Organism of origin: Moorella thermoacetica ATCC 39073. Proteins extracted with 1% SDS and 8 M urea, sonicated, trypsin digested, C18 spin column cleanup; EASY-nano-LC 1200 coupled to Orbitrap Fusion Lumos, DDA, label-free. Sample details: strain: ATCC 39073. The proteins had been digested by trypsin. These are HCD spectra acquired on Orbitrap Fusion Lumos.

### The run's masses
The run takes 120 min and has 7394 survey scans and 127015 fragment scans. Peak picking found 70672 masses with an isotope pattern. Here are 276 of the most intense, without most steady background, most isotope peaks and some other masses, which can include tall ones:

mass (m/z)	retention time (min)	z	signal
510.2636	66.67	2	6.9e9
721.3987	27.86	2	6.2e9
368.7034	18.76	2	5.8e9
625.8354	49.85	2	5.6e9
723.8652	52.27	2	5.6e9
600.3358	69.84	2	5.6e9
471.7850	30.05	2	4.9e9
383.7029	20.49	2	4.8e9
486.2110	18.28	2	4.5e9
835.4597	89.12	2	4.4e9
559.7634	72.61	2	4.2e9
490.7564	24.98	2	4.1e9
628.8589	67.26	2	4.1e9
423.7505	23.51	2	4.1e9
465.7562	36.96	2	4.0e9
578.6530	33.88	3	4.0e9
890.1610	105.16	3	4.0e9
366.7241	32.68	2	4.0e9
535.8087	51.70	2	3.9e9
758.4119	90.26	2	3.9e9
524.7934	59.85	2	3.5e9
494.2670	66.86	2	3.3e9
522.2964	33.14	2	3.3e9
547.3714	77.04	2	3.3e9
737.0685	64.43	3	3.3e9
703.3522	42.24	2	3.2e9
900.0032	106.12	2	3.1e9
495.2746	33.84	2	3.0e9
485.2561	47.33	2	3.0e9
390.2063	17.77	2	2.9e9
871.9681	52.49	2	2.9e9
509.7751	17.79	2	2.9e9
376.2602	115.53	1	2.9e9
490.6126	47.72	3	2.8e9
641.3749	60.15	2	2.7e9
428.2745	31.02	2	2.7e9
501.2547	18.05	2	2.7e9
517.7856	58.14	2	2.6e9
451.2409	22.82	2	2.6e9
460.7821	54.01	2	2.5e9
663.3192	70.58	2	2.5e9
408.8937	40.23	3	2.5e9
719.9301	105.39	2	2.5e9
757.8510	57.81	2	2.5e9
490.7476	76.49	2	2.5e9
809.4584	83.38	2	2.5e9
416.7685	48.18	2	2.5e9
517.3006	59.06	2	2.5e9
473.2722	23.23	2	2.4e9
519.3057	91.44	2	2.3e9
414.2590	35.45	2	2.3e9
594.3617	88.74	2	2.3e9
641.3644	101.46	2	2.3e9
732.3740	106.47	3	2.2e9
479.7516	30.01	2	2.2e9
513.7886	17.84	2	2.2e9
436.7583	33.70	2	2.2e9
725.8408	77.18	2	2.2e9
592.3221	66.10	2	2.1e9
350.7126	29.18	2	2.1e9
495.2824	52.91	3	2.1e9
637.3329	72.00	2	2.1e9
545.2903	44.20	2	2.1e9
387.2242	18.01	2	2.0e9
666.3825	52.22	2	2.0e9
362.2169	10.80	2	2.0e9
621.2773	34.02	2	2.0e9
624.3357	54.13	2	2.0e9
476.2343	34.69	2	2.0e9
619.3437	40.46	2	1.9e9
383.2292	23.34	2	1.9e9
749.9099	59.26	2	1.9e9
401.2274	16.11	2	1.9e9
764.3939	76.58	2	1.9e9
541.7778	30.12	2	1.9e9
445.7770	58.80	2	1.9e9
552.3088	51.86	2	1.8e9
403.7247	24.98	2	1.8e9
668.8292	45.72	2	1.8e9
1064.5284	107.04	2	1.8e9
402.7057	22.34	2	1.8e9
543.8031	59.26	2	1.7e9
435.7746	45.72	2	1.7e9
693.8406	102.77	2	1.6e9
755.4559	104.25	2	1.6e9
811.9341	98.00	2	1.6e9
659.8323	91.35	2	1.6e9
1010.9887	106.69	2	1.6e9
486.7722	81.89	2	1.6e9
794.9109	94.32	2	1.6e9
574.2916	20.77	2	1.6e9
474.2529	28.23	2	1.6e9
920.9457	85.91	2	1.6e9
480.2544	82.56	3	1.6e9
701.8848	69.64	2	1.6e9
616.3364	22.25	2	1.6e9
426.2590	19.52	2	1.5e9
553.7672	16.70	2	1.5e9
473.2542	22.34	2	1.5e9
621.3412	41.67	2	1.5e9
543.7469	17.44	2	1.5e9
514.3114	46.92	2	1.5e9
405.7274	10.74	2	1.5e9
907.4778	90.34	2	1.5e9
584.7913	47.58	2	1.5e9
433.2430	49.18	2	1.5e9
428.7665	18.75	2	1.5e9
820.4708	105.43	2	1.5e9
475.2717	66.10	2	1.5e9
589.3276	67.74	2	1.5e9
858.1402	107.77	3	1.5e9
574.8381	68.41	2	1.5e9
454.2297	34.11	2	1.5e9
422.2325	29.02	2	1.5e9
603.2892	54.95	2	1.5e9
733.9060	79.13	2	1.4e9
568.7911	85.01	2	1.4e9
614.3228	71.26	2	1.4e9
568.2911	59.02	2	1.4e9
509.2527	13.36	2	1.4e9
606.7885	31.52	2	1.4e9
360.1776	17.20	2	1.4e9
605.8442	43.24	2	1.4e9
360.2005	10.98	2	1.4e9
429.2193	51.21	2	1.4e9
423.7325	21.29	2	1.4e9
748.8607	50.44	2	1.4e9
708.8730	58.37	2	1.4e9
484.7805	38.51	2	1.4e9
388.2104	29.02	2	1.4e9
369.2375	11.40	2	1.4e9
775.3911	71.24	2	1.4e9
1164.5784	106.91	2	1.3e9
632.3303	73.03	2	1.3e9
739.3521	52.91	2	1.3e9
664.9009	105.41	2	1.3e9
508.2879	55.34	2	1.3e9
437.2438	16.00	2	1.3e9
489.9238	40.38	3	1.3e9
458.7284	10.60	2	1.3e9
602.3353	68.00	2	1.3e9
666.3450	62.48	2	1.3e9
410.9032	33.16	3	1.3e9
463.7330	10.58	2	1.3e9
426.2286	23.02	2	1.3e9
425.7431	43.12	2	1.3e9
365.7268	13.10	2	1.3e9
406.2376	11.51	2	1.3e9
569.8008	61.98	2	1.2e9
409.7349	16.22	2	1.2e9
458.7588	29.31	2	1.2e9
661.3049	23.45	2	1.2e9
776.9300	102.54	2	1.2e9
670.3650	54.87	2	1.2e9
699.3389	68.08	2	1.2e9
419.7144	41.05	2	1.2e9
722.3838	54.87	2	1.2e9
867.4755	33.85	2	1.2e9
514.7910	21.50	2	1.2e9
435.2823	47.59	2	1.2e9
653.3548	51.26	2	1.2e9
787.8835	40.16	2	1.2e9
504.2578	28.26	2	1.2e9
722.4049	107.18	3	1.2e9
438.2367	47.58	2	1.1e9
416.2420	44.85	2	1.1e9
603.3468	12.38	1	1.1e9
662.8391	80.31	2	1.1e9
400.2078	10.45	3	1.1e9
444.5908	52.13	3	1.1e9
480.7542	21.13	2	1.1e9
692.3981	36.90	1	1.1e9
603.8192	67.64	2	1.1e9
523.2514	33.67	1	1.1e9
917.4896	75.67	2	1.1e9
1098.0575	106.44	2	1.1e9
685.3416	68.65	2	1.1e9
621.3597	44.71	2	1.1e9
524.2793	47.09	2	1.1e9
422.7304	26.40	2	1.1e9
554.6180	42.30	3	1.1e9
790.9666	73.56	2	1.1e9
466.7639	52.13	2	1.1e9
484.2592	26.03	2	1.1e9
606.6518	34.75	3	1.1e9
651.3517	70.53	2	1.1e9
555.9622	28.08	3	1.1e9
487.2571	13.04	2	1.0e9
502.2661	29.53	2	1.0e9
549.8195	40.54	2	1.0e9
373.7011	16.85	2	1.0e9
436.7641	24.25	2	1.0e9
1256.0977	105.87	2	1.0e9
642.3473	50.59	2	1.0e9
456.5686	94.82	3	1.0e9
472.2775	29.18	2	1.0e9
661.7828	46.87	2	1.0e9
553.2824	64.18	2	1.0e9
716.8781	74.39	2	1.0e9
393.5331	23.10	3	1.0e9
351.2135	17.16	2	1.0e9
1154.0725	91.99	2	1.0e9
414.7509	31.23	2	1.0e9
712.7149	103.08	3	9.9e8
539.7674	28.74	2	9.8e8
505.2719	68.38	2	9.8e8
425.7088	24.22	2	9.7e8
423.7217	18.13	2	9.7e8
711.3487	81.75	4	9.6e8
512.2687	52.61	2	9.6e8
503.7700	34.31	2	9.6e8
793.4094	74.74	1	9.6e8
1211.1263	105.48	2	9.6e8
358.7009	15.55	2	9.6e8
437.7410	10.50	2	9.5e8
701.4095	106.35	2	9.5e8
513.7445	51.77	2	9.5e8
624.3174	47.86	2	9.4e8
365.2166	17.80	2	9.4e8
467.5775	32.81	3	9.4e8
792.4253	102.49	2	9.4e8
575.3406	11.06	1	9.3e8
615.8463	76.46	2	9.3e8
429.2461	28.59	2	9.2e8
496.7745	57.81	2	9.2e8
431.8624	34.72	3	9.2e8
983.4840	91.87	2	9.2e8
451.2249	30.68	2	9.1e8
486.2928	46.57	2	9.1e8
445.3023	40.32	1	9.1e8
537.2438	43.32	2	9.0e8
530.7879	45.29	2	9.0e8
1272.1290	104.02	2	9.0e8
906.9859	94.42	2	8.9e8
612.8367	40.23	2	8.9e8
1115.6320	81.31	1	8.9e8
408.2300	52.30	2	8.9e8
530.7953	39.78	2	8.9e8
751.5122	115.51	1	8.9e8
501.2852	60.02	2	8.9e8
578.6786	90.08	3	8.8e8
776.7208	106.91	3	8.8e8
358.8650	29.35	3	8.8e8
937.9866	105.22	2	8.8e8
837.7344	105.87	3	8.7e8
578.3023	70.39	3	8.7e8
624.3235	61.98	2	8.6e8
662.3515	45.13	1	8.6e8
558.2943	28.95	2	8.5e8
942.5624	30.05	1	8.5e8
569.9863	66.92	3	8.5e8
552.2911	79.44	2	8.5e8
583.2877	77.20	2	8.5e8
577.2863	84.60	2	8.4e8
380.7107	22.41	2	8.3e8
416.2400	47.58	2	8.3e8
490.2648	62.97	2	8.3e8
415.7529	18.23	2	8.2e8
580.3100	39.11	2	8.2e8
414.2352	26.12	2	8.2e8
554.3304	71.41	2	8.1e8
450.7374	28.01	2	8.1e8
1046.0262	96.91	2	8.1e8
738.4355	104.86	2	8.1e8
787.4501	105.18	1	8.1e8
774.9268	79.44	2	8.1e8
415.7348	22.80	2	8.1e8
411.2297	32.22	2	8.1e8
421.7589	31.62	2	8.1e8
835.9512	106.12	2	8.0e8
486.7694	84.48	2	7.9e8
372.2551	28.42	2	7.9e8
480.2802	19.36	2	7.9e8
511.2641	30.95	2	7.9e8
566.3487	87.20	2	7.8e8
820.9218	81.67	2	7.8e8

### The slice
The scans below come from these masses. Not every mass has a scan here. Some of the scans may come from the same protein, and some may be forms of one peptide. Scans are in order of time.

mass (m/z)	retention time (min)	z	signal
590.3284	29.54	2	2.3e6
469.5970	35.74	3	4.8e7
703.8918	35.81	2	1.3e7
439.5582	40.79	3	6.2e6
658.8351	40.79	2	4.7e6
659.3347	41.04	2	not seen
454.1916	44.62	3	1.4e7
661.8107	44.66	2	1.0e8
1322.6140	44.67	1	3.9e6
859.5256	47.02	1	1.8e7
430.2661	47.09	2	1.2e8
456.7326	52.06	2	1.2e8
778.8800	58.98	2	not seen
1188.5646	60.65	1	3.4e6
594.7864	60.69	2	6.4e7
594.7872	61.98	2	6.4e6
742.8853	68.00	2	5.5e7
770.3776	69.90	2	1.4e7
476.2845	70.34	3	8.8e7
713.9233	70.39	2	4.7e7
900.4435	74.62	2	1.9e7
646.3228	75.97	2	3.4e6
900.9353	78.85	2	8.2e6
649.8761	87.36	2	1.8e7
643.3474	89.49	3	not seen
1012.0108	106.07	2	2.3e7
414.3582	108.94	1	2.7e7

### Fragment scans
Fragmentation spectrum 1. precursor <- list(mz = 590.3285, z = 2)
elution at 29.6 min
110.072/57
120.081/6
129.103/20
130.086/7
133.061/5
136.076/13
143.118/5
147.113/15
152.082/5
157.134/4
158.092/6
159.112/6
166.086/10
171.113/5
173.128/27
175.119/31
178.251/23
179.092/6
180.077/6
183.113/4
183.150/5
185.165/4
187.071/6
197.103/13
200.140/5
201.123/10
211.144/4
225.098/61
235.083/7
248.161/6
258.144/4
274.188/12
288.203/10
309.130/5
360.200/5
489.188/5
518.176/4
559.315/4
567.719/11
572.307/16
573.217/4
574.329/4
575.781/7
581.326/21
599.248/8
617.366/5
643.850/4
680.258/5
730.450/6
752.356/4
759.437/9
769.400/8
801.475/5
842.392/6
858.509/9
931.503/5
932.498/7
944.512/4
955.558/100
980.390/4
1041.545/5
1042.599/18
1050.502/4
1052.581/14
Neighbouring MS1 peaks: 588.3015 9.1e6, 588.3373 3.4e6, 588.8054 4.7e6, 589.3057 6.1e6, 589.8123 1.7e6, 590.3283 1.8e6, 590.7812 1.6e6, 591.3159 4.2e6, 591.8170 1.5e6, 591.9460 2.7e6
Peptide call: HSPGAITLEVR [99%]
Source protein: Xylose import ATP-binding protein XylG (xylG, Q2RGX2)
Fragment assignments: immonium H at 110.072 | y1-NH3 at 158.092 | y1 at 175.119 | a2 at 197.103 | b2 at 225.098 | y2 at 274.188 | prec-H2O 2+ at 581.326 | y5 at 617.366 | y6 at 730.450 | y7 at 801.475 | y8 at 858.509 | y9 at 955.558 | y10 at 1042.599

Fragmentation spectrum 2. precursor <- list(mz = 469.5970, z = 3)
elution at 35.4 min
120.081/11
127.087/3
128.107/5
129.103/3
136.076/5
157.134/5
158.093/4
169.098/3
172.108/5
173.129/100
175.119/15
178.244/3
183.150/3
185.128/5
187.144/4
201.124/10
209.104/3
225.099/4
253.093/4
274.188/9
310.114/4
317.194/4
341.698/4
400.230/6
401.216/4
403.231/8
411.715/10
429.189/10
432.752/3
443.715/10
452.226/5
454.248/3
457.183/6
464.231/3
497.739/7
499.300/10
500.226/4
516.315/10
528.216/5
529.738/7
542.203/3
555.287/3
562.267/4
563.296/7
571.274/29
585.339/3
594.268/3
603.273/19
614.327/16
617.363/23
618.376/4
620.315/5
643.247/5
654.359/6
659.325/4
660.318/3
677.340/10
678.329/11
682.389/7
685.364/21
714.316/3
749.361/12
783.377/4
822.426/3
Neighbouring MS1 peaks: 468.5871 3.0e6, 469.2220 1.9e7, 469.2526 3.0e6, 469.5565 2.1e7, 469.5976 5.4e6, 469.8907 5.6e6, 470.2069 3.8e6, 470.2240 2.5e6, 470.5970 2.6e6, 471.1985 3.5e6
Relative to scan 1, this peptide measures about 227.13 Da heavier. Recurring here: scan 1's y1, y2 and y5. Shifted by that mass: that scan's b2 to 452.226 (b4 here).
Peptide call: INHSPGAITLEVR [99%]
Source protein: Xylose import ATP-binding protein XylG (xylG, Q2RGX2)
Fragment assignments: y1-NH3 at 158.093 | y1 at 175.119 | y2 at 274.188 | y3 at 403.231 | b4 at 452.226 | y4 at 516.315 | y5 at 617.363 | b7-H2O at 659.325 | b7 at 677.340

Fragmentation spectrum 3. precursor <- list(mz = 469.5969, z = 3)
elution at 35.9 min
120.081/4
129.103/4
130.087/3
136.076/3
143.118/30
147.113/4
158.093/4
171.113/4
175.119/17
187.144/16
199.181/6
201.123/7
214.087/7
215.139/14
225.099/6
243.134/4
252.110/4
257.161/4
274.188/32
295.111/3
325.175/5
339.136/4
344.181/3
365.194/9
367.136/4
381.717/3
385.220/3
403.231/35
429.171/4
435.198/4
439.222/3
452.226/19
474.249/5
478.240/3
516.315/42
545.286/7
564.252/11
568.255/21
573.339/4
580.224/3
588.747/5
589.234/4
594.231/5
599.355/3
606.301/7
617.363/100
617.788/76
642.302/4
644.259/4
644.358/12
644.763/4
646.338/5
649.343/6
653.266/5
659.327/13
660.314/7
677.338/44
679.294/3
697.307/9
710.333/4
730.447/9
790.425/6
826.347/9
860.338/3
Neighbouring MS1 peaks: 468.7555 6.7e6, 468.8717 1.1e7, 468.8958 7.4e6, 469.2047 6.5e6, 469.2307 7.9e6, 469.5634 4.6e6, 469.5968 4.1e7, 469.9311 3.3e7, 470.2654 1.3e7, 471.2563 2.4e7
Same precursor as scan 2. Shared peaks include scan 2's b4, b7, y1, y2, y3, y4 and y5.
Peptide call: INHSPGAITLEVR [99%]
Source protein: Xylose import ATP-binding protein XylG (xylG, Q2RGX2)
Fragment assignments: y1-NH3 at 158.093 | y1 at 175.119 | internal IT-CO at 187.144 | internal IT at 215.139 | internal HS at 225.099 | internal LE at 243.134 | internal NH at 252.110 | y2-NH3 at 257.161 | y2 at 274.188 | internal TLE at 344.181 | b3 at 365.194 | y3-H2O at 385.220 | y3 at 403.231 | b4-NH3 at 435.198 | b4 at 452.226 | y4 at 516.315 | y5-H2O at 599.355 | b6 at 606.301 | y5 at 617.363 | a7 at 649.343 | b7-H2O at 659.327 | b7-NH3 at 660.314 | b7 at 677.338 | y6 at 730.447 | b8 at 790.425

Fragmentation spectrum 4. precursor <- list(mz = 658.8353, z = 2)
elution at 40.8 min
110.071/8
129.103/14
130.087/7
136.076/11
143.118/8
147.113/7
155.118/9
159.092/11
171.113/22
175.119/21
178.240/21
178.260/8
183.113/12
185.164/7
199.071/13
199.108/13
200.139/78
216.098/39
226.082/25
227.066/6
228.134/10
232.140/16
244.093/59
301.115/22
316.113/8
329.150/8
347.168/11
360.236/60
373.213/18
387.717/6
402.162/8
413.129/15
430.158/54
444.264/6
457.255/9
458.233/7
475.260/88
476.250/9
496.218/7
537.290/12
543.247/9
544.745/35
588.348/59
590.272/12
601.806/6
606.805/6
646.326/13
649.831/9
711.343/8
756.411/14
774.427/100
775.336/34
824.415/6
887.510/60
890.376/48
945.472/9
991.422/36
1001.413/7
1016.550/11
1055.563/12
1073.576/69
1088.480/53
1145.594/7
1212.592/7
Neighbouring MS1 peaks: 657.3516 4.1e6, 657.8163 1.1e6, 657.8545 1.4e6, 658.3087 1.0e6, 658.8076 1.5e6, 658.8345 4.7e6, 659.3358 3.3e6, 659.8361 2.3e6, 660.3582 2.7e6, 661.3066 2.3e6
Peptide call: NEGEIWLDGRK [99%]
Source protein: Xylose import ATP-binding protein XylG (xylG, Q2RGX2)
Fragment assignments: y1-H2O at 129.103 | y1-NH3 at 130.087 | y1 at 147.113 | immonium W at 159.092 | a2 at 216.098 | b2-H2O at 226.082 | b2-NH3 at 227.066 | b2 at 244.093 | b3 at 301.115 | internal EGE at 316.113 | y3 at 360.236 | y6 2+ at 387.717 | a4 at 402.162 | b4-NH3 at 413.129 | b4 at 430.158 | y7 2+ at 444.264 | y4-H2O at 457.255 | y4-NH3 at 458.233 | y4 at 475.260 | y9 2+ at 537.290 | b5 at 543.247 | y5 at 588.348 | prec-H2O 2+ at 649.831 | y6-H2O at 756.411 | y6 at 774.427 | y7 at 887.510 | y8 at 1016.550 | y9-H2O at 1055.563 | y9 at 1073.576

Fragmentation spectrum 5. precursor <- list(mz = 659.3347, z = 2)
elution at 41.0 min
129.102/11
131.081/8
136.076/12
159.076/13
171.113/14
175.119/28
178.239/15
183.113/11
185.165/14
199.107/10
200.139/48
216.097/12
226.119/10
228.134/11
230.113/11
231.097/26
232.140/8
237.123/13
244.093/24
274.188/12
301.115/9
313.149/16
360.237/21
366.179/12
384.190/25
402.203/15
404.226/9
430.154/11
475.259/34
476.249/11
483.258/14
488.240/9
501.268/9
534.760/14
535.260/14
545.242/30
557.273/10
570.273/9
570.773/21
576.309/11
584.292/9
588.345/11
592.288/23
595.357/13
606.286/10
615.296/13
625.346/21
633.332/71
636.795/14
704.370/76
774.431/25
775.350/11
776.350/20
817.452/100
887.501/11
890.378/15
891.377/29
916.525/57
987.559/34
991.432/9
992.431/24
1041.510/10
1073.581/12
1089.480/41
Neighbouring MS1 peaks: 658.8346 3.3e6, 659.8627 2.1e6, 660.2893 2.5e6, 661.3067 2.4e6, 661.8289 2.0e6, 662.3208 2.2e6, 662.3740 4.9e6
Peptide call: NEGEIWLDGRK via the M+1 peak [90%]
Source protein: Xylose import ATP-binding protein XylG (xylG, Q2RGX2)
Fragment assignments: y1-H2O at 129.102 | a2 at 216.097 | b2 at 244.093 | b3 at 301.115 | y3 at 360.237 | b4 at 430.154 | y4 at 475.259 | y5 at 588.345 | y6 at 774.431 | y7 at 887.501 | y9 at 1073.581

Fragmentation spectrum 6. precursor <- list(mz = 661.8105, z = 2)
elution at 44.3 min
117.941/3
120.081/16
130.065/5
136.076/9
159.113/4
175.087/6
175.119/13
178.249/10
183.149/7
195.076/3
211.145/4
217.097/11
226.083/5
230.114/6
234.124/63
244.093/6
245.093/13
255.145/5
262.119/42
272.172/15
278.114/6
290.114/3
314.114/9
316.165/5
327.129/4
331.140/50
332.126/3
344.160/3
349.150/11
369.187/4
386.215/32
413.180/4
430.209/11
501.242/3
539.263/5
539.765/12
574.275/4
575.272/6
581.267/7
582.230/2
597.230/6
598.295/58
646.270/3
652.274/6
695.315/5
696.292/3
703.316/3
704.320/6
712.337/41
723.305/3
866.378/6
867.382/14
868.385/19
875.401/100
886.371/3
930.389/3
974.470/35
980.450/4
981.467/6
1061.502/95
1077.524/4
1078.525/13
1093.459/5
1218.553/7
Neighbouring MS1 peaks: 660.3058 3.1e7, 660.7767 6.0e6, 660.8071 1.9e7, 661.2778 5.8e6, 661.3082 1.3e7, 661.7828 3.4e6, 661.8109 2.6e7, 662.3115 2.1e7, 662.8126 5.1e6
Peptide call: NFSVYNPDNPR [99%]
Source protein: Xylose import ATP-binding protein XylG (xylG, Q2RGX2)
Fragment assignments: immonium F at 120.081 | immonium Y at 136.076 | y1 at 175.119 | a2 at 234.124 | b2-NH3 at 245.093 | y2-NH3 at 255.145 | b2 at 262.119 | y2 at 272.172 | internal YN at 278.114 | internal NPD at 327.129 | b3-H2O at 331.140 | b3-NH3 at 332.126 | b3 at 349.150 | y3-NH3 at 369.187 | y3 at 386.215 | b4-H2O at 430.209 | y4 at 501.242 | y5-NH3 at 581.267 | y5 at 598.295 | y6-NH3 at 695.315 | y6 at 712.337 | y7 at 875.401 | y8 at 974.470 | y9 at 1061.502

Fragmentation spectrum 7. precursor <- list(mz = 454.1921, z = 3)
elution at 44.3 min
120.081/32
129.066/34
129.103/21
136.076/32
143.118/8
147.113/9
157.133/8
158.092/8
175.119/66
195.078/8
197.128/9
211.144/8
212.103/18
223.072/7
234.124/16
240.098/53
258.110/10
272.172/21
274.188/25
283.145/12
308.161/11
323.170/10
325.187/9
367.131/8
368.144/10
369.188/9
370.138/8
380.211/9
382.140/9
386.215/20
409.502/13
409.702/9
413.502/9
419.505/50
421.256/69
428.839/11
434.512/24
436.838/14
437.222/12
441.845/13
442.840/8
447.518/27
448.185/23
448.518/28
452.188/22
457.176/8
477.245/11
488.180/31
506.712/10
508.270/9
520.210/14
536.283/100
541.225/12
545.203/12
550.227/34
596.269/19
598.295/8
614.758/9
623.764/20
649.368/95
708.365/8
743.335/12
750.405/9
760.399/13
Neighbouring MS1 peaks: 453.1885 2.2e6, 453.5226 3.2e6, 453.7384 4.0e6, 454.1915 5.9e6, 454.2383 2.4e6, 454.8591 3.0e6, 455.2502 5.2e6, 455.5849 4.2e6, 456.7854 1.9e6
Compared with scan 6, the neutral mass is about 37.95 Da heavier. Recurring here: that scan's y1, y2 and y3.
Peptide call: NFSVYNPDNPR plus a calcium ion in place of two protons (+37.947 Da), site not determined [90%]
Source protein: Xylose import ATP-binding protein XylG (xylG, Q2RGX2)
Fragment assignments: immonium F at 120.081 | immonium Y at 136.076 | y1-NH3 at 158.092 | y1 at 175.119 | a2 at 234.124 | y2 at 272.172 | y6-NH3 2+ at 367.131 | y3-NH3 at 369.188 | y3 at 386.215 | prec-H2O 3+ at 448.185 | prec-NH3 3+ at 448.518 | y7 2+ at 457.176 | y8 2+ at 506.712 | y9-H2O 2+ at 541.225 | y9 2+ at 550.227 | y10-H2O 2+ at 614.758 | y10 2+ at 623.764

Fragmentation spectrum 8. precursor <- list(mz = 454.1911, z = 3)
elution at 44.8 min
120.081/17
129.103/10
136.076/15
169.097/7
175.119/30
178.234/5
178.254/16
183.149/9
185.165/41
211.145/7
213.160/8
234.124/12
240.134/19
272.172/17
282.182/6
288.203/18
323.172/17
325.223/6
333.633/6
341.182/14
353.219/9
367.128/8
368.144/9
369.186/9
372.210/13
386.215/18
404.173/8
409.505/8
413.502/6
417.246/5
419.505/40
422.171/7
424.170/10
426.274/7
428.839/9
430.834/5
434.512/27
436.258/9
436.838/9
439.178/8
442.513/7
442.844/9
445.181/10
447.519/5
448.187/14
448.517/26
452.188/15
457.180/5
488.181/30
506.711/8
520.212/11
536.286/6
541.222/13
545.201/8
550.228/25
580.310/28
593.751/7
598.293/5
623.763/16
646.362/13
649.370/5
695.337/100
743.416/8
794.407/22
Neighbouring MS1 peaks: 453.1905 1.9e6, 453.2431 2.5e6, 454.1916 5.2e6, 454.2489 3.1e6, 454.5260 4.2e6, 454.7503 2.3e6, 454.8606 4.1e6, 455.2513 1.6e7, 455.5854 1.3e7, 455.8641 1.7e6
The same precursor as scan 7 and at about the same time. Recurring here: that scan's y1, y2, y3, y7 2+, y8 2+, y9 2+ and y10 2+.
Peptide call: NFSVYNPDNPR + a calcium ion in place of two protons (+37.947 Da) (site open) [90%]
Source protein: Xylose import ATP-binding protein XylG (xylG, Q2RGX2)
Fragment assignments: immonium F at 120.081 | immonium Y at 136.076 | y1 at 175.119 | a2 at 234.124 | y2 at 272.172 | y3-NH3 at 369.186 | y3 at 386.215 | prec-H2O 3+ at 448.187 | prec-NH3 3+ at 448.517 | y7 2+ at 457.180 | y8 2+ at 506.711 | y9-H2O 2+ at 541.222 | y9 2+ at 550.228 | y10 2+ at 623.763

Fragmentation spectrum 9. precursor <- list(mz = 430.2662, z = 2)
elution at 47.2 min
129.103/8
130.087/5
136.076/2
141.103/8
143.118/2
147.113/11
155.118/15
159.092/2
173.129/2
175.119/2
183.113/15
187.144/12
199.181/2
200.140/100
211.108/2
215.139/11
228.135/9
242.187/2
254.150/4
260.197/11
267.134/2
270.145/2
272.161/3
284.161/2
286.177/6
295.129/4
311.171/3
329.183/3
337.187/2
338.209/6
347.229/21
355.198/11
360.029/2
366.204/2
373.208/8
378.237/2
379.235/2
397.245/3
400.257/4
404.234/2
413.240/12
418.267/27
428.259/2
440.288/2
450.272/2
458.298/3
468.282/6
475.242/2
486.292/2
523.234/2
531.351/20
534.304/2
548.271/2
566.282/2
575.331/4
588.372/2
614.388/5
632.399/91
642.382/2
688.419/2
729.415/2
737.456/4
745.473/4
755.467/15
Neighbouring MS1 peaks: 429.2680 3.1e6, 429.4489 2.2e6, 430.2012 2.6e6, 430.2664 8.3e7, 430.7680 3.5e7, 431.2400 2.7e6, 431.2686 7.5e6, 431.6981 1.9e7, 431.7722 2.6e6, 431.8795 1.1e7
Peptide call: NITLASLK [99%]
Source protein: Xylose import ATP-binding protein XylG (xylG, Q2RGX2)
Fragment assignments: y1-H2O at 129.103 | y1-NH3 at 130.087 | y1 at 147.113 | internal IT-CO at 187.144 | a2 at 200.140 | b2-NH3 at 211.108 | internal IT at 215.139 | b2 at 228.135 | y2-H2O at 242.187 | internal LAS-H2O at 254.150 | y2 at 260.197 | internal LAS at 272.161 | internal TLA at 286.177 | b3-H2O at 311.171 | b3 at 329.183 | y3 at 347.229 | internal TLAS at 373.208 | y4-H2O at 400.257 | y4 at 418.267 | y5 at 531.351 | y6-H2O at 614.388 | y6 at 632.399

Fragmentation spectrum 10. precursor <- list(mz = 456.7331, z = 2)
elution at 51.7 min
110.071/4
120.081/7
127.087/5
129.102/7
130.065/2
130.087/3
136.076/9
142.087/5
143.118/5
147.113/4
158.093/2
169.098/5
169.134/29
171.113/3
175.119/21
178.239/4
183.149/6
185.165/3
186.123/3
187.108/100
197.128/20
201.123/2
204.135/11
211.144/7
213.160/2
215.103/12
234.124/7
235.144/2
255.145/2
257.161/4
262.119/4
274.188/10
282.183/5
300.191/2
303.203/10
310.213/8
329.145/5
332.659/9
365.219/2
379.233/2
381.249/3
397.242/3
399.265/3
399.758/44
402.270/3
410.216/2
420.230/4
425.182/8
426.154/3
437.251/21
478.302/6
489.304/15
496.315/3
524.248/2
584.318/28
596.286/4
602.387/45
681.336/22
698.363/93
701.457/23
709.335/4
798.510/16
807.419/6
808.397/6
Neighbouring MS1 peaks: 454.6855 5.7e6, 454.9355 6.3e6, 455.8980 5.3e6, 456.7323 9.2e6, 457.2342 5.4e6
Peptide call: DVNFYVR [99%]
Source protein: Xylose import ATP-binding protein XylG (xylG, Q2RGX2)
Fragment assignments: immonium F at 120.081 | immonium Y at 136.076 | y1-NH3 at 158.093 | y1 at 175.119 | a2 at 187.108 | b2 at 215.103 | internal NF-CO at 234.124 | y2-NH3 at 257.161 | internal NF at 262.119 | y2 at 274.188 | b3 at 329.145 | internal NFY at 425.182 | y3 at 437.251 | internal VNFY at 524.248 | y4 at 584.318 | y5-NH3 at 681.336 | y5 at 698.363
Apparently also in the isolation window: IPVISVVGK [z=2] - y1 at 147.113 | y2 at 204.135 | b2 at 211.144 | y3 at 303.203 | b3 at 310.213 | y4 at 402.270 | y5 at 489.304 | y6 at 602.387 | y7 at 701.457 | y8 at 798.510

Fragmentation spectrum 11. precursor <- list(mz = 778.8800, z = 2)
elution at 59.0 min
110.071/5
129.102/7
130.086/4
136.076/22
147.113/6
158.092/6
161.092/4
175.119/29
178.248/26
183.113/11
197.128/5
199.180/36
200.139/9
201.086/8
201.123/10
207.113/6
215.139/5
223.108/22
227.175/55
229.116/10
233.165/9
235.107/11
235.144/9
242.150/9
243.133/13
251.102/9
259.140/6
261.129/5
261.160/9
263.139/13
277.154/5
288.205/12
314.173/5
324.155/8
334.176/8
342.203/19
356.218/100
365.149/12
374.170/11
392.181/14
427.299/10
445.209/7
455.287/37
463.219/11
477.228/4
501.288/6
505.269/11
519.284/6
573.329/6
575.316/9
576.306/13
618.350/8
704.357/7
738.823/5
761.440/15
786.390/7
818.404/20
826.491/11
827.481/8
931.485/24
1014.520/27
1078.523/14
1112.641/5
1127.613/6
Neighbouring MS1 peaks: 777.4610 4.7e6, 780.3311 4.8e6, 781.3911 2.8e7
Peptide call: SYNIM[+15.9949]LNESAEIR via the M+1 peak [99%]
Source protein: Xylose import ATP-binding protein XylG (xylG, Q2RGX2)
Fragment assignments: immonium Y at 136.076 | y1-NH3 at 158.092 | y1 at 175.119 | a2 at 223.108 | b2 at 251.102 | y2 at 288.205 | internal AEI at 314.173 | b3 at 365.149 | y5 at 575.316 | y6 at 704.357 | y7 at 818.404 | y8 at 931.485 | y9-CH4SO at 1014.520 | y9 at 1078.523 | y10-CH4SO at 1127.613

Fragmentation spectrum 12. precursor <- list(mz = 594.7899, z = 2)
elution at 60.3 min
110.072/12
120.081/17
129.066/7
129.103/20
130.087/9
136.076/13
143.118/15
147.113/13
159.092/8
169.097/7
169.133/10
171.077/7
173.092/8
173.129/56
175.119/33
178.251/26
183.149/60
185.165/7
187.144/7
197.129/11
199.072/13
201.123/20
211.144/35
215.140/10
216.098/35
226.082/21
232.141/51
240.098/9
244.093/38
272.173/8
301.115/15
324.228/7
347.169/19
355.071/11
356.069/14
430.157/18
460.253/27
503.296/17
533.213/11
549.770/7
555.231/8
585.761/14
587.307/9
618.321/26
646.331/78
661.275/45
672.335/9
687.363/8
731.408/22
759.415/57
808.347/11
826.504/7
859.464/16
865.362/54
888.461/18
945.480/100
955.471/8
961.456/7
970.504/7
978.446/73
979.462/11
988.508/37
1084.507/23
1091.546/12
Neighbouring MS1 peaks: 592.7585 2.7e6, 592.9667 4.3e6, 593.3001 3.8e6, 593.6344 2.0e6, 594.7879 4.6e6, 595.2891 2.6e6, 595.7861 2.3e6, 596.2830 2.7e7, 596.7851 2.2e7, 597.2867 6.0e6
Compared with scan 4, the neutral mass is about 128.09 Da lighter. The peaks in common include scan 4's b2, b3 and b4. Shifted by that mass: that scan's y3 to 232.141 (y2 here), y4 to 347.169 (y3 here), y5 to 460.253 (y4 here), y6 to 646.331 (y5 here), y7 to 759.415 (y6 here).
Peptide call: NEGEIWLDGR [90%]
Source protein: Xylose import ATP-binding protein XylG (xylG, Q2RGX2)
Fragment assignments: immonium W at 159.092 | y1 at 175.119 | a2 at 216.098 | b2-H2O at 226.082 | y2 at 232.141 | b2 at 244.093 | b3 at 301.115 | y3 at 347.169 | b4 at 430.157 | y4 at 460.253 | y5 at 646.331 | y6 at 759.415 | y7 at 888.461 | y8 at 945.480

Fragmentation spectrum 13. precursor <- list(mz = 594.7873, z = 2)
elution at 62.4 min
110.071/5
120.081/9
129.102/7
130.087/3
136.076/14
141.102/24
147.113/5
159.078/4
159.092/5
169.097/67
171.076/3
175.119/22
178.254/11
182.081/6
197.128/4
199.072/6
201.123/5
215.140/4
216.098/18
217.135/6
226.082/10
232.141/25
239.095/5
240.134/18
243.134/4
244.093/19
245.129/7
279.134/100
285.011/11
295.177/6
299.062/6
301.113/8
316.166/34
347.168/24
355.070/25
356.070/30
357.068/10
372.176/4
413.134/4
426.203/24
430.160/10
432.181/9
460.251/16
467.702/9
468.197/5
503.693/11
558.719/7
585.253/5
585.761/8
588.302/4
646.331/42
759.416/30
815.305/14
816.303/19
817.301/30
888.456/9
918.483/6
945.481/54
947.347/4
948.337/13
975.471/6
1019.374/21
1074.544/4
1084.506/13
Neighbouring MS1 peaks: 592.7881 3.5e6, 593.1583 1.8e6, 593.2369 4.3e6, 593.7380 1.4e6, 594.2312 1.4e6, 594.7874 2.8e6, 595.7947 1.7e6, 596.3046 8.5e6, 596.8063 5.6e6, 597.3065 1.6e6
The same precursor as scan 12, but 2 min later. The peaks in common include that scan's y1, y2, y3, y4, y5, y6, y7 and y8.
Peptide call: NEGEIWLDGR [99%]
Source protein: Xylose import ATP-binding protein XylG (xylG, Q2RGX2)
Fragment assignments: immonium W at 159.092 | y1 at 175.119 | a2 at 216.098 | b2-H2O at 226.082 | y2 at 232.141 | b2 at 244.093 | b3 at 301.113 | y3 at 347.168 | b4-NH3 at 413.134 | b4 at 430.160 | y4 at 460.251 | y5 at 646.331 | y6 at 759.416 | y7 at 888.456 | y8 at 945.481

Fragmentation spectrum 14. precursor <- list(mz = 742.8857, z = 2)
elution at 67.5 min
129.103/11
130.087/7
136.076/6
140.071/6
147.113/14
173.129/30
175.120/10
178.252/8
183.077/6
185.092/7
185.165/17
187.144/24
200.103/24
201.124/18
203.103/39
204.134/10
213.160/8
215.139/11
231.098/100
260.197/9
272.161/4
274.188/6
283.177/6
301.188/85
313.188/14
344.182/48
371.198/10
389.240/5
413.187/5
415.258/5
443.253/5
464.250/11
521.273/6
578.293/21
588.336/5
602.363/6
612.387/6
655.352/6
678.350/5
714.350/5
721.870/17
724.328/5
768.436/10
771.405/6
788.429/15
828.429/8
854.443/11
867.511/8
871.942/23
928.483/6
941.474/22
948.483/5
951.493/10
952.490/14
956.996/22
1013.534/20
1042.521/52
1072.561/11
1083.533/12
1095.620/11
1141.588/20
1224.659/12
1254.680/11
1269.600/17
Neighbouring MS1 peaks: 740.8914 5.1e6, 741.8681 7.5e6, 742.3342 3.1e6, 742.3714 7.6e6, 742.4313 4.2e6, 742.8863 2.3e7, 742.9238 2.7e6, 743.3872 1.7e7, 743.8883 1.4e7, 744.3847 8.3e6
Peptide call: TELVTSIYGGYPGK [99%]
Source protein: Xylose import ATP-binding protein XylG (xylG, Q2RGX2)
Fragment assignments: y1-H2O at 129.103 | y1-NH3 at 130.087 | immonium Y at 136.076 | y1 at 147.113 | internal VT-CO at 173.129 | internal LV-CO at 185.165 | internal VT at 201.124 | a2 at 203.103 | y2 at 204.134 | internal LV at 213.160 | b2 at 231.098 | y3-H2O at 283.177 | y3 at 301.188 | b3 at 344.182 | a4 at 415.258 | b4 at 443.253 | y4 at 464.250 | y5 at 521.273 | y6 at 578.293 | y7-NH3 at 724.328 | y8 at 854.443 | y9 at 941.474 | y10 at 1042.521 | y11 at 1141.588 | y12 at 1254.680
Apparently also in the isolation window: TLGEMYGETAAAIR [z=2] - y1 at 175.120 | b2 at 215.139 | b3 at 272.161 | y6 at 602.363 | y8 at 788.429 | y9 at 951.493

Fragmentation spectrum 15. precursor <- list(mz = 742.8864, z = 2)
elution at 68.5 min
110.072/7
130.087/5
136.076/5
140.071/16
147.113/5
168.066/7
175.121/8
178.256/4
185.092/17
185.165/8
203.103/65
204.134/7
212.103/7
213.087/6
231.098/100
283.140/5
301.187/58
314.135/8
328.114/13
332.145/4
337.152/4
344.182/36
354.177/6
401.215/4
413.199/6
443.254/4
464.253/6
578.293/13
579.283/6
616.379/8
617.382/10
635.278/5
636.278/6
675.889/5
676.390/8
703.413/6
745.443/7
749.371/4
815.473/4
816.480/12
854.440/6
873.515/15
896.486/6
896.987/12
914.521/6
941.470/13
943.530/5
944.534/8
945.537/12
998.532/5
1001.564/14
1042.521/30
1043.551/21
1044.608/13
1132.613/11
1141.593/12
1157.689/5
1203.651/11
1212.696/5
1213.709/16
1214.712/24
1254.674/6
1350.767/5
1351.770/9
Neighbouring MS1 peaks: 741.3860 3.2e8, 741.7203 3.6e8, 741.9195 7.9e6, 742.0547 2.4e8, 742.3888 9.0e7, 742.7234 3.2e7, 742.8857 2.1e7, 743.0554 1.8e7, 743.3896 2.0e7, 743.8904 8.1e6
The same precursor as scan 14. Recurring here: that scan's y3, y4, y6, y8, y9, y10, y11 and y12.
Peptide call: TELVTSIYGGYPGK [99%]
Source protein: Xylose import ATP-binding protein XylG (xylG, Q2RGX2)
Fragment assignments: y1-NH3 at 130.087 | immonium Y at 136.076 | y1 at 147.113 | a2 at 203.103 | y2 at 204.134 | b2-H2O at 213.087 | b2 at 231.098 | y3 at 301.187 | b3 at 344.182 | b4 at 443.254 | y4 at 464.253 | y6 at 578.293 | y8 at 854.440 | y9 at 941.470 | y10 at 1042.521 | y11 at 1141.593 | y12 at 1254.674
Apparently also in the isolation window: TETTPDDIHGIVQAQGVLTAR [z=3] - y1 at 175.121 | b3 at 332.145 | y6 at 616.379 | y8 at 815.473 | y9 at 943.530

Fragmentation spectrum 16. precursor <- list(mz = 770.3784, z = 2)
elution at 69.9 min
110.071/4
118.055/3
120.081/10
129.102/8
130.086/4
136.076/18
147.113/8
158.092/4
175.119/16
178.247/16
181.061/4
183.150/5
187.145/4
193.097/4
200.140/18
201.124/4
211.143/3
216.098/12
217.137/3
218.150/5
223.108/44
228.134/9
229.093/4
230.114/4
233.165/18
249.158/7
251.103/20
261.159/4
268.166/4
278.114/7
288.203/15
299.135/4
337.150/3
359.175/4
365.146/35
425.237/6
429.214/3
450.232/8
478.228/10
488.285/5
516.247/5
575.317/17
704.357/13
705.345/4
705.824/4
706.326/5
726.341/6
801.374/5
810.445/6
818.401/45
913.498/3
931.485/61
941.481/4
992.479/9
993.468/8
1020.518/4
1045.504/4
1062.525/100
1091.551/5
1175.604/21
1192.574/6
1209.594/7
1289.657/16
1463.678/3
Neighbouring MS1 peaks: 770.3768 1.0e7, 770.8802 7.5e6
Peptide call: SYNIMLNESAEIR [99%]
Source protein: Xylose import ATP-binding protein XylG (xylG, Q2RGX2)
Fragment assignments: immonium Y at 136.076 | y1-NH3 at 158.092 | y1 at 175.119 | internal NI-CO at 200.140 | a2 at 223.108 | internal NI at 228.134 | b2 at 251.103 | internal YN at 278.114 | y2 at 288.203 | a3 at 337.150 | internal NIM at 359.175 | b3 at 365.146 | a4 at 450.232 | b4 at 478.228 | y4 at 488.285 | y5 at 575.317 | y6 at 704.357 | y7-NH3 at 801.374 | y7 at 818.401 | y8 at 931.485 | y9-NH3 at 1045.504 | y9 at 1062.525 | y10 at 1175.604 | y11 at 1289.657

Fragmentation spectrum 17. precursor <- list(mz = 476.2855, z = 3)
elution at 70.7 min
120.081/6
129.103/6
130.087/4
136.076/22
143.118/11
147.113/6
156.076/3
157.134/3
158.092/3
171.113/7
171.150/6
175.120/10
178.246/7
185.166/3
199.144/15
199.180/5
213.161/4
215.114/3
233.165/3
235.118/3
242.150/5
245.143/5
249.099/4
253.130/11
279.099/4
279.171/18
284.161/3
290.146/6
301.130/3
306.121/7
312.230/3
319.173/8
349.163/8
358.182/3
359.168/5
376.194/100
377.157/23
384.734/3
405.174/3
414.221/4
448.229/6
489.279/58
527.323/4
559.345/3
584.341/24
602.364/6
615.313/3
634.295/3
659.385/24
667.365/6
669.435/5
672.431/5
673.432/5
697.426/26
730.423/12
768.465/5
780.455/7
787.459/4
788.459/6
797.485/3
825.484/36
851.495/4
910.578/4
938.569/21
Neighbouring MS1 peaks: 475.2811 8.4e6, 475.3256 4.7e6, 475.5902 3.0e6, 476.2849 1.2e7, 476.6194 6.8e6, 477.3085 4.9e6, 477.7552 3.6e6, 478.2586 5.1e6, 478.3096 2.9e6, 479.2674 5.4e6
Peptide call: KGEVLGIAGLIGSGR [99%]
Source protein: Xylose import ATP-binding protein XylG (xylG, Q2RGX2)
Fragment assignments: internal LG-CO at 143.118 | y1-NH3 at 158.092 | internal LG at 171.113 | y1 at 175.120 | internal VL-CO at 185.166 | internal VL at 213.161 | y2-NH3 at 215.114 | internal GIA at 242.150 | y5 2+ at 245.143 | b6-NH3 2+ at 284.161 | y3 at 319.173 | y4-H2O at 358.182 | y4-NH3 at 359.168 | y4 at 376.194 | b8 2+ at 384.734 | y5 at 489.279 | b5 at 527.323 | b6 at 584.341 | y6 at 602.364 | y7 at 659.385 | a7 at 669.435 | b7 at 697.426 | y8 at 730.423 | b8 at 768.465 | a9 at 797.485 | b9 at 825.484 | a10 at 910.578 | b10 at 938.569

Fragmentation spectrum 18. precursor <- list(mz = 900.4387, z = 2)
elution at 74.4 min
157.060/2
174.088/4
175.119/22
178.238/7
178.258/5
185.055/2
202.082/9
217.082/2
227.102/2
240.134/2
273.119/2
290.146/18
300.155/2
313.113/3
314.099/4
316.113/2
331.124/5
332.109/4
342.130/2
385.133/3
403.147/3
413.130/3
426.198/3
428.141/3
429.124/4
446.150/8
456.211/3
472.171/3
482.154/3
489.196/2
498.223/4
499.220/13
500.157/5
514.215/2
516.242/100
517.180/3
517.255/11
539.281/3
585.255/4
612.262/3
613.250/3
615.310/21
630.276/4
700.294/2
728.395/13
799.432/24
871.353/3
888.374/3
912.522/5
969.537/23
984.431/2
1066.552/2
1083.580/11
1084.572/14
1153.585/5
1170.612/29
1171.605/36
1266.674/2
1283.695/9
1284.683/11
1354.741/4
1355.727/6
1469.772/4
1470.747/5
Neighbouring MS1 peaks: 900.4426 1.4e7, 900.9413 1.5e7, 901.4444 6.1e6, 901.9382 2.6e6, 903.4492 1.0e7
Peptide call: NSEDALSNGIALVPEDR [90%]
Source protein: Xylose import ATP-binding protein XylG (xylG, Q2RGX2)
Fragment assignments: a2 at 174.088 | y1 at 175.119 | b2-NH3 at 185.055 | b2 at 202.082 | internal SE at 217.082 | internal PE at 227.102 | y2-NH3 at 273.119 | y2 at 290.146 | internal DAL at 300.155 | b3-H2O at 313.113 | b3-NH3 at 314.099 | internal EDA at 316.113 | b3 at 331.124 | internal SED at 332.109 | internal PED at 342.130 | internal SEDA at 403.147 | b4-H2O at 428.141 | b4-NH3 at 429.124 | b4 at 446.150 | y4-NH3 at 499.220 | y4 at 516.242 | b6-H2O at 612.262 | b6-NH3 at 613.250 | y5 at 615.310 | b6 at 630.276 | y6 at 728.395 | y7 at 799.432 | b9 at 888.374 | y8 at 912.522 | y9 at 969.537 | b10-NH3 at 984.431 | y10-NH3 at 1066.552 | y10 at 1083.580 | y11-NH3 at 1153.585 | y11 at 1170.612 | y12-NH3 at 1266.674 | y12 at 1283.695 | y13 at 1354.741 | y14 at 1469.772

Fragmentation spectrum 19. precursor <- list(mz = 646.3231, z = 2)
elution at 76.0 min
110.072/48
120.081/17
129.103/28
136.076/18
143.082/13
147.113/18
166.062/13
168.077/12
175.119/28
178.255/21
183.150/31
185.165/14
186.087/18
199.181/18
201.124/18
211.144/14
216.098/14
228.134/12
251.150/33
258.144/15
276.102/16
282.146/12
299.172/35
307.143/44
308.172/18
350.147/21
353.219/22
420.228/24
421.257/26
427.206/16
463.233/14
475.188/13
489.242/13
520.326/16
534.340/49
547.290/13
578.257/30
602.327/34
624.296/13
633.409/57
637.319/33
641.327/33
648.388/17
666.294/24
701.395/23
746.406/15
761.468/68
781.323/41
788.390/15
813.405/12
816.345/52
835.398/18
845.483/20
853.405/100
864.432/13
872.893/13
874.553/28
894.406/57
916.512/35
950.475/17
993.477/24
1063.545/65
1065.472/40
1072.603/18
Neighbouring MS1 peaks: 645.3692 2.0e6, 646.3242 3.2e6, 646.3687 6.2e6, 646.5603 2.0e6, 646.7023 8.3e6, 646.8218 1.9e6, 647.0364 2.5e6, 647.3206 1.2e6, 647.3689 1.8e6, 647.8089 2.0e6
Peptide call: QGLVLDMDIC[+57.0215]K [99%]
Source protein: Xylose import ATP-binding protein XylG (xylG, Q2RGX2)
Fragment assignments: y1-H2O at 129.103 | y1 at 147.113 | b2-H2O at 168.077 | b2 at 186.087 | b3-NH3 at 282.146 | b3 at 299.172 | y2 at 307.143 | y3 at 420.228 | internal LDMD at 475.188 | prec-H2O 2+ at 637.319 | y5 at 666.294 | y6 at 781.323 | y7 at 894.406 | y8 at 993.477
Apparently also in the isolation window: IHGILVQLPLPDHIDEK [z=3] - b2 at 251.150 | b3 at 308.172 | b4 at 421.257 | b5 at 534.340 | b6 at 633.409 | y5 at 641.327 | b7 at 761.468 | y7 at 853.405 | b8 at 874.553 | y9 at 1063.545

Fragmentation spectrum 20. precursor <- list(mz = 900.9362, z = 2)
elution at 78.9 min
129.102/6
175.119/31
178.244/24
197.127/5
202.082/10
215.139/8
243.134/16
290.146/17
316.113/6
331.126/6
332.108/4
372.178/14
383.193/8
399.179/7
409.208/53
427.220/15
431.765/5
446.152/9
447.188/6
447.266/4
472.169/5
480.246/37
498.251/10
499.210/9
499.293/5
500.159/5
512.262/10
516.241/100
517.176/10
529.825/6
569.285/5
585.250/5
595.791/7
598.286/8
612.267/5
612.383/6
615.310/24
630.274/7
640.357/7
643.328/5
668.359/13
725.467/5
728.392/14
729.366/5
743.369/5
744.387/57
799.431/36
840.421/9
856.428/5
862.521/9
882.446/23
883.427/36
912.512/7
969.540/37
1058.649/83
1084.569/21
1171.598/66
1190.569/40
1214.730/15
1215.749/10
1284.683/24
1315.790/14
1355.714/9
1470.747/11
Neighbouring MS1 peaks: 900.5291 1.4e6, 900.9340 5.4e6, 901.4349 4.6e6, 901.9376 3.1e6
Compared with scan 18, the neutral mass is about 0.99 Da heavier. The peaks in common include scan 18's y1, y2, y4, y5, y6, y7, y8 and y9. Shifted by that mass: scan 18's y10 to 1084.569, y11 to 1171.598, y12 to 1284.683, y13 to 1355.714, y14 to 1470.747.
Peptide call: NSEDALSN[+0.9840]GIALVPEDR [99%]
Source protein: Xylose import ATP-binding protein XylG (xylG, Q2RGX2)
Fragment assignments: y1 at 175.119 | internal VP at 197.127 | b2 at 202.082 | y2 at 290.146 | internal EDA at 316.113 | b3 at 331.126 | internal SED at 332.108 | b4 at 446.152 | y4-NH3 at 499.210 | b5-NH3 at 500.159 | y4 at 516.241 | y5-NH3 at 598.286 | b6-H2O at 612.267 | y5 at 615.310 | b6 at 630.274 | y6 at 728.392 | y7 at 799.431 | y8 at 912.512 | y9 at 969.540 | y10 at 1084.569 | y11 at 1171.598 | y12 at 1284.683 | y13 at 1355.714 | y14 at 1470.747

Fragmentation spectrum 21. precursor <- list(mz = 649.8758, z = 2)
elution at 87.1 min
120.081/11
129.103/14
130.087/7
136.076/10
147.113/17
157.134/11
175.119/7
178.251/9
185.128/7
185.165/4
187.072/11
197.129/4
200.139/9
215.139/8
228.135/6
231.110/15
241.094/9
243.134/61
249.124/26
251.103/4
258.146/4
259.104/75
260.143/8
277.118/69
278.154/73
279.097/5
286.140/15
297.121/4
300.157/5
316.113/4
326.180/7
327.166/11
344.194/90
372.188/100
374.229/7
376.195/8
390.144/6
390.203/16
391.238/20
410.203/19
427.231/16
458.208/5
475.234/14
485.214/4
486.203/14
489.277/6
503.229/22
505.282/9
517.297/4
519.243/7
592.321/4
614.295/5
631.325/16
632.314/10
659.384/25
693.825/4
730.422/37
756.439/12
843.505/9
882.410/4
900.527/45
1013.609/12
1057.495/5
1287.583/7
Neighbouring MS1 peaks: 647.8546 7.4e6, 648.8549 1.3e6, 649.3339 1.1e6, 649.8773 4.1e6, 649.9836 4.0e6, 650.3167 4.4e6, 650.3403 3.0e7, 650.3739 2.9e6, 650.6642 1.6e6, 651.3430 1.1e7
Relative to scan 17, this peptide measures about 128.10 Da lighter. The peaks in common include that scan's y1, y4, y5, y7 and y8.
Peptide call: GEVLGIAGLIGSGR [99%]
Source protein: Xylose import ATP-binding protein XylG (xylG, Q2RGX2)
Fragment assignments: y1 at 175.119 | b2 at 187.072 | a3 at 258.146 | b3 at 286.140 | y4 at 376.195 | y5 at 489.277 | y7 at 659.384 | y8 at 730.422 | y9 at 843.505 | y10 at 900.527 | y11 at 1013.609

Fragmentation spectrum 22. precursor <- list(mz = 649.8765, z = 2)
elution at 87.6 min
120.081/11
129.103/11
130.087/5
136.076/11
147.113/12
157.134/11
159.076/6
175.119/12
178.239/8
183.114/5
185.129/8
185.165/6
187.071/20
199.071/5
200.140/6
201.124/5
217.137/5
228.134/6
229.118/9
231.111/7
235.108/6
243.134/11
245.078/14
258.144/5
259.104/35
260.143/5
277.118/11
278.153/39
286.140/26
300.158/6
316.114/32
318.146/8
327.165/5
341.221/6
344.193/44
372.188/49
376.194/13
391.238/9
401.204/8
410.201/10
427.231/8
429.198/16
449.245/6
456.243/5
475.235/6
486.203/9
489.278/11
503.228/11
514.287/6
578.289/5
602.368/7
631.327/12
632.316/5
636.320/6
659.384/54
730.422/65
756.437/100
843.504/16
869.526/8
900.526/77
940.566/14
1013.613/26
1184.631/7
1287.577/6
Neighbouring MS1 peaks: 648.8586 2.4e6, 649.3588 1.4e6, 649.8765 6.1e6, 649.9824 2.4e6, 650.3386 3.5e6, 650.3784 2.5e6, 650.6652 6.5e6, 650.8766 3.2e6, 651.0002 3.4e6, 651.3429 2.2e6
The same precursor as scan 21. The peaks in common include scan 21's y1, y4, y5, y7, y8, y9, y10 and y11.
Peptide call: GEVLGIAGLIGSGR [99%]
Source protein: Xylose import ATP-binding protein XylG (xylG, Q2RGX2)
Fragment assignments: a2 at 159.076 | y1 at 175.119 | b2 at 187.071 | a3 at 258.144 | b3 at 286.140 | internal GLIG at 341.221 | y4 at 376.194 | b5 at 456.243 | y5 at 489.278 | y6 at 602.368 | y7 at 659.384 | y8 at 730.422 | y9 at 843.504 | y10 at 900.526 | y11 at 1013.613

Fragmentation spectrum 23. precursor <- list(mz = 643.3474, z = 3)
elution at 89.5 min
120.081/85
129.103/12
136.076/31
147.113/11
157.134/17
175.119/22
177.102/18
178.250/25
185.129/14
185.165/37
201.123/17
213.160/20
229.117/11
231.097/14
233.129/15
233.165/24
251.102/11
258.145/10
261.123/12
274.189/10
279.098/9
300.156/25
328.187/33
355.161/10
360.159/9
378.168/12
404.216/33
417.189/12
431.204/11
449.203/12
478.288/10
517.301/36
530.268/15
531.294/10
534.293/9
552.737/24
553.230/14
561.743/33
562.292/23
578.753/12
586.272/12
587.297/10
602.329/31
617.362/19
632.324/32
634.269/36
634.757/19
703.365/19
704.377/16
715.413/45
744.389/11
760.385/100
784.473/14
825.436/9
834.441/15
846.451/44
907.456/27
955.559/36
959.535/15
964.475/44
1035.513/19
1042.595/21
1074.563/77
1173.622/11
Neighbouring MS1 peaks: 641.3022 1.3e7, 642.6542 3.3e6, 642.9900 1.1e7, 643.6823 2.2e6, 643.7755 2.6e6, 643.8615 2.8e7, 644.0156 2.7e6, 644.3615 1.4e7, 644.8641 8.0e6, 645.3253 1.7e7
Compared with scan 2, the neutral mass is about 521.25 Da heavier. Shared peaks include that scan's y1, y2 and y5.
Peptide call: LFPYIN[+0.9840]HSPGAITLEVR [75%]
Source protein: Xylose import ATP-binding protein XylG (xylG, Q2RGX2), if the peptide is right
Fragment assignments: immonium F at 120.081 | immonium Y at 136.076 | y1 at 175.119 | a2 at 233.165 | y2 at 274.189 | y9 2+ at 478.288 | y5 at 617.362 | y13 2+ at 704.377 | y15-H2O 2+ at 825.436 | y15 2+ at 834.441 | y9 at 955.559 | y10 at 1042.595

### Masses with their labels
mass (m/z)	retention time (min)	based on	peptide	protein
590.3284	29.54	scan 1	HSPGAITLEVR	xylG
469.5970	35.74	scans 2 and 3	INHSPGAITLEVR	xylG
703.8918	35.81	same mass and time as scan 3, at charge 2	INHSPGAITLEVR	xylG
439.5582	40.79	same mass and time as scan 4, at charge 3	NEGEIWLDGRK	xylG
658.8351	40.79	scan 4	NEGEIWLDGRK	xylG
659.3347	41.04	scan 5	NEGEIWLDGRK via the M+1 peak	xylG
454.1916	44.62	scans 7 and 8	NFSVYNPDNPR plus a calcium ion in place of two protons (+37.947 Da), site not determined	xylG
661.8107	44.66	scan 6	NFSVYNPDNPR	xylG
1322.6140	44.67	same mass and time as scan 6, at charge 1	NFSVYNPDNPR	xylG
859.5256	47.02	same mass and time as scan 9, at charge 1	NITLASLK	xylG
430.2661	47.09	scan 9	NITLASLK	xylG
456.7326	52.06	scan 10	DVNFYVR	xylG
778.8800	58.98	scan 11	SYNIM[+15.9949]LNESAEIR via the M+1 peak	xylG
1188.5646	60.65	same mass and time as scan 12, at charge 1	NEGEIWLDGR	xylG
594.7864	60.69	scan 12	NEGEIWLDGR	xylG
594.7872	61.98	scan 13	NEGEIWLDGR	xylG
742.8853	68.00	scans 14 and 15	TELVTSIYGGYPGK	xylG
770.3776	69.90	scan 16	SYNIMLNESAEIR	xylG
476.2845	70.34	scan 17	KGEVLGIAGLIGSGR	xylG
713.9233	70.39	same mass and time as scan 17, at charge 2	KGEVLGIAGLIGSGR	xylG
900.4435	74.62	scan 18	NSEDALSNGIALVPEDR	xylG
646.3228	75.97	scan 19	QGLVLDMDIC[+57.0215]K	xylG
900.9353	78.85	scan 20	NSEDALSN[+0.9840]GIALVPEDR	xylG
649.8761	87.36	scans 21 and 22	GEVLGIAGLIGSGR	xylG
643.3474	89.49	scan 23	LFPYIN[+0.9840]HSPGAITLEVR (uncertain)	xylG, if the peptide is right
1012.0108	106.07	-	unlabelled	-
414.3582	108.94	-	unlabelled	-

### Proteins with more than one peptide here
- Scans 1, 2, 3, 4, 5, 6, 7, 8, 9, 10, 11, 12, 13, 14, 15, 16, 17, 18, 19, 20, 21 and 22: 13 peptides of Xylose import ATP-binding protein XylG (xylG, Q2RGX2). These scans cover residues 251-274, 280-326, 331-347, 350-368 and 370-382 of its 504 residues. Scan 23 may belong here too.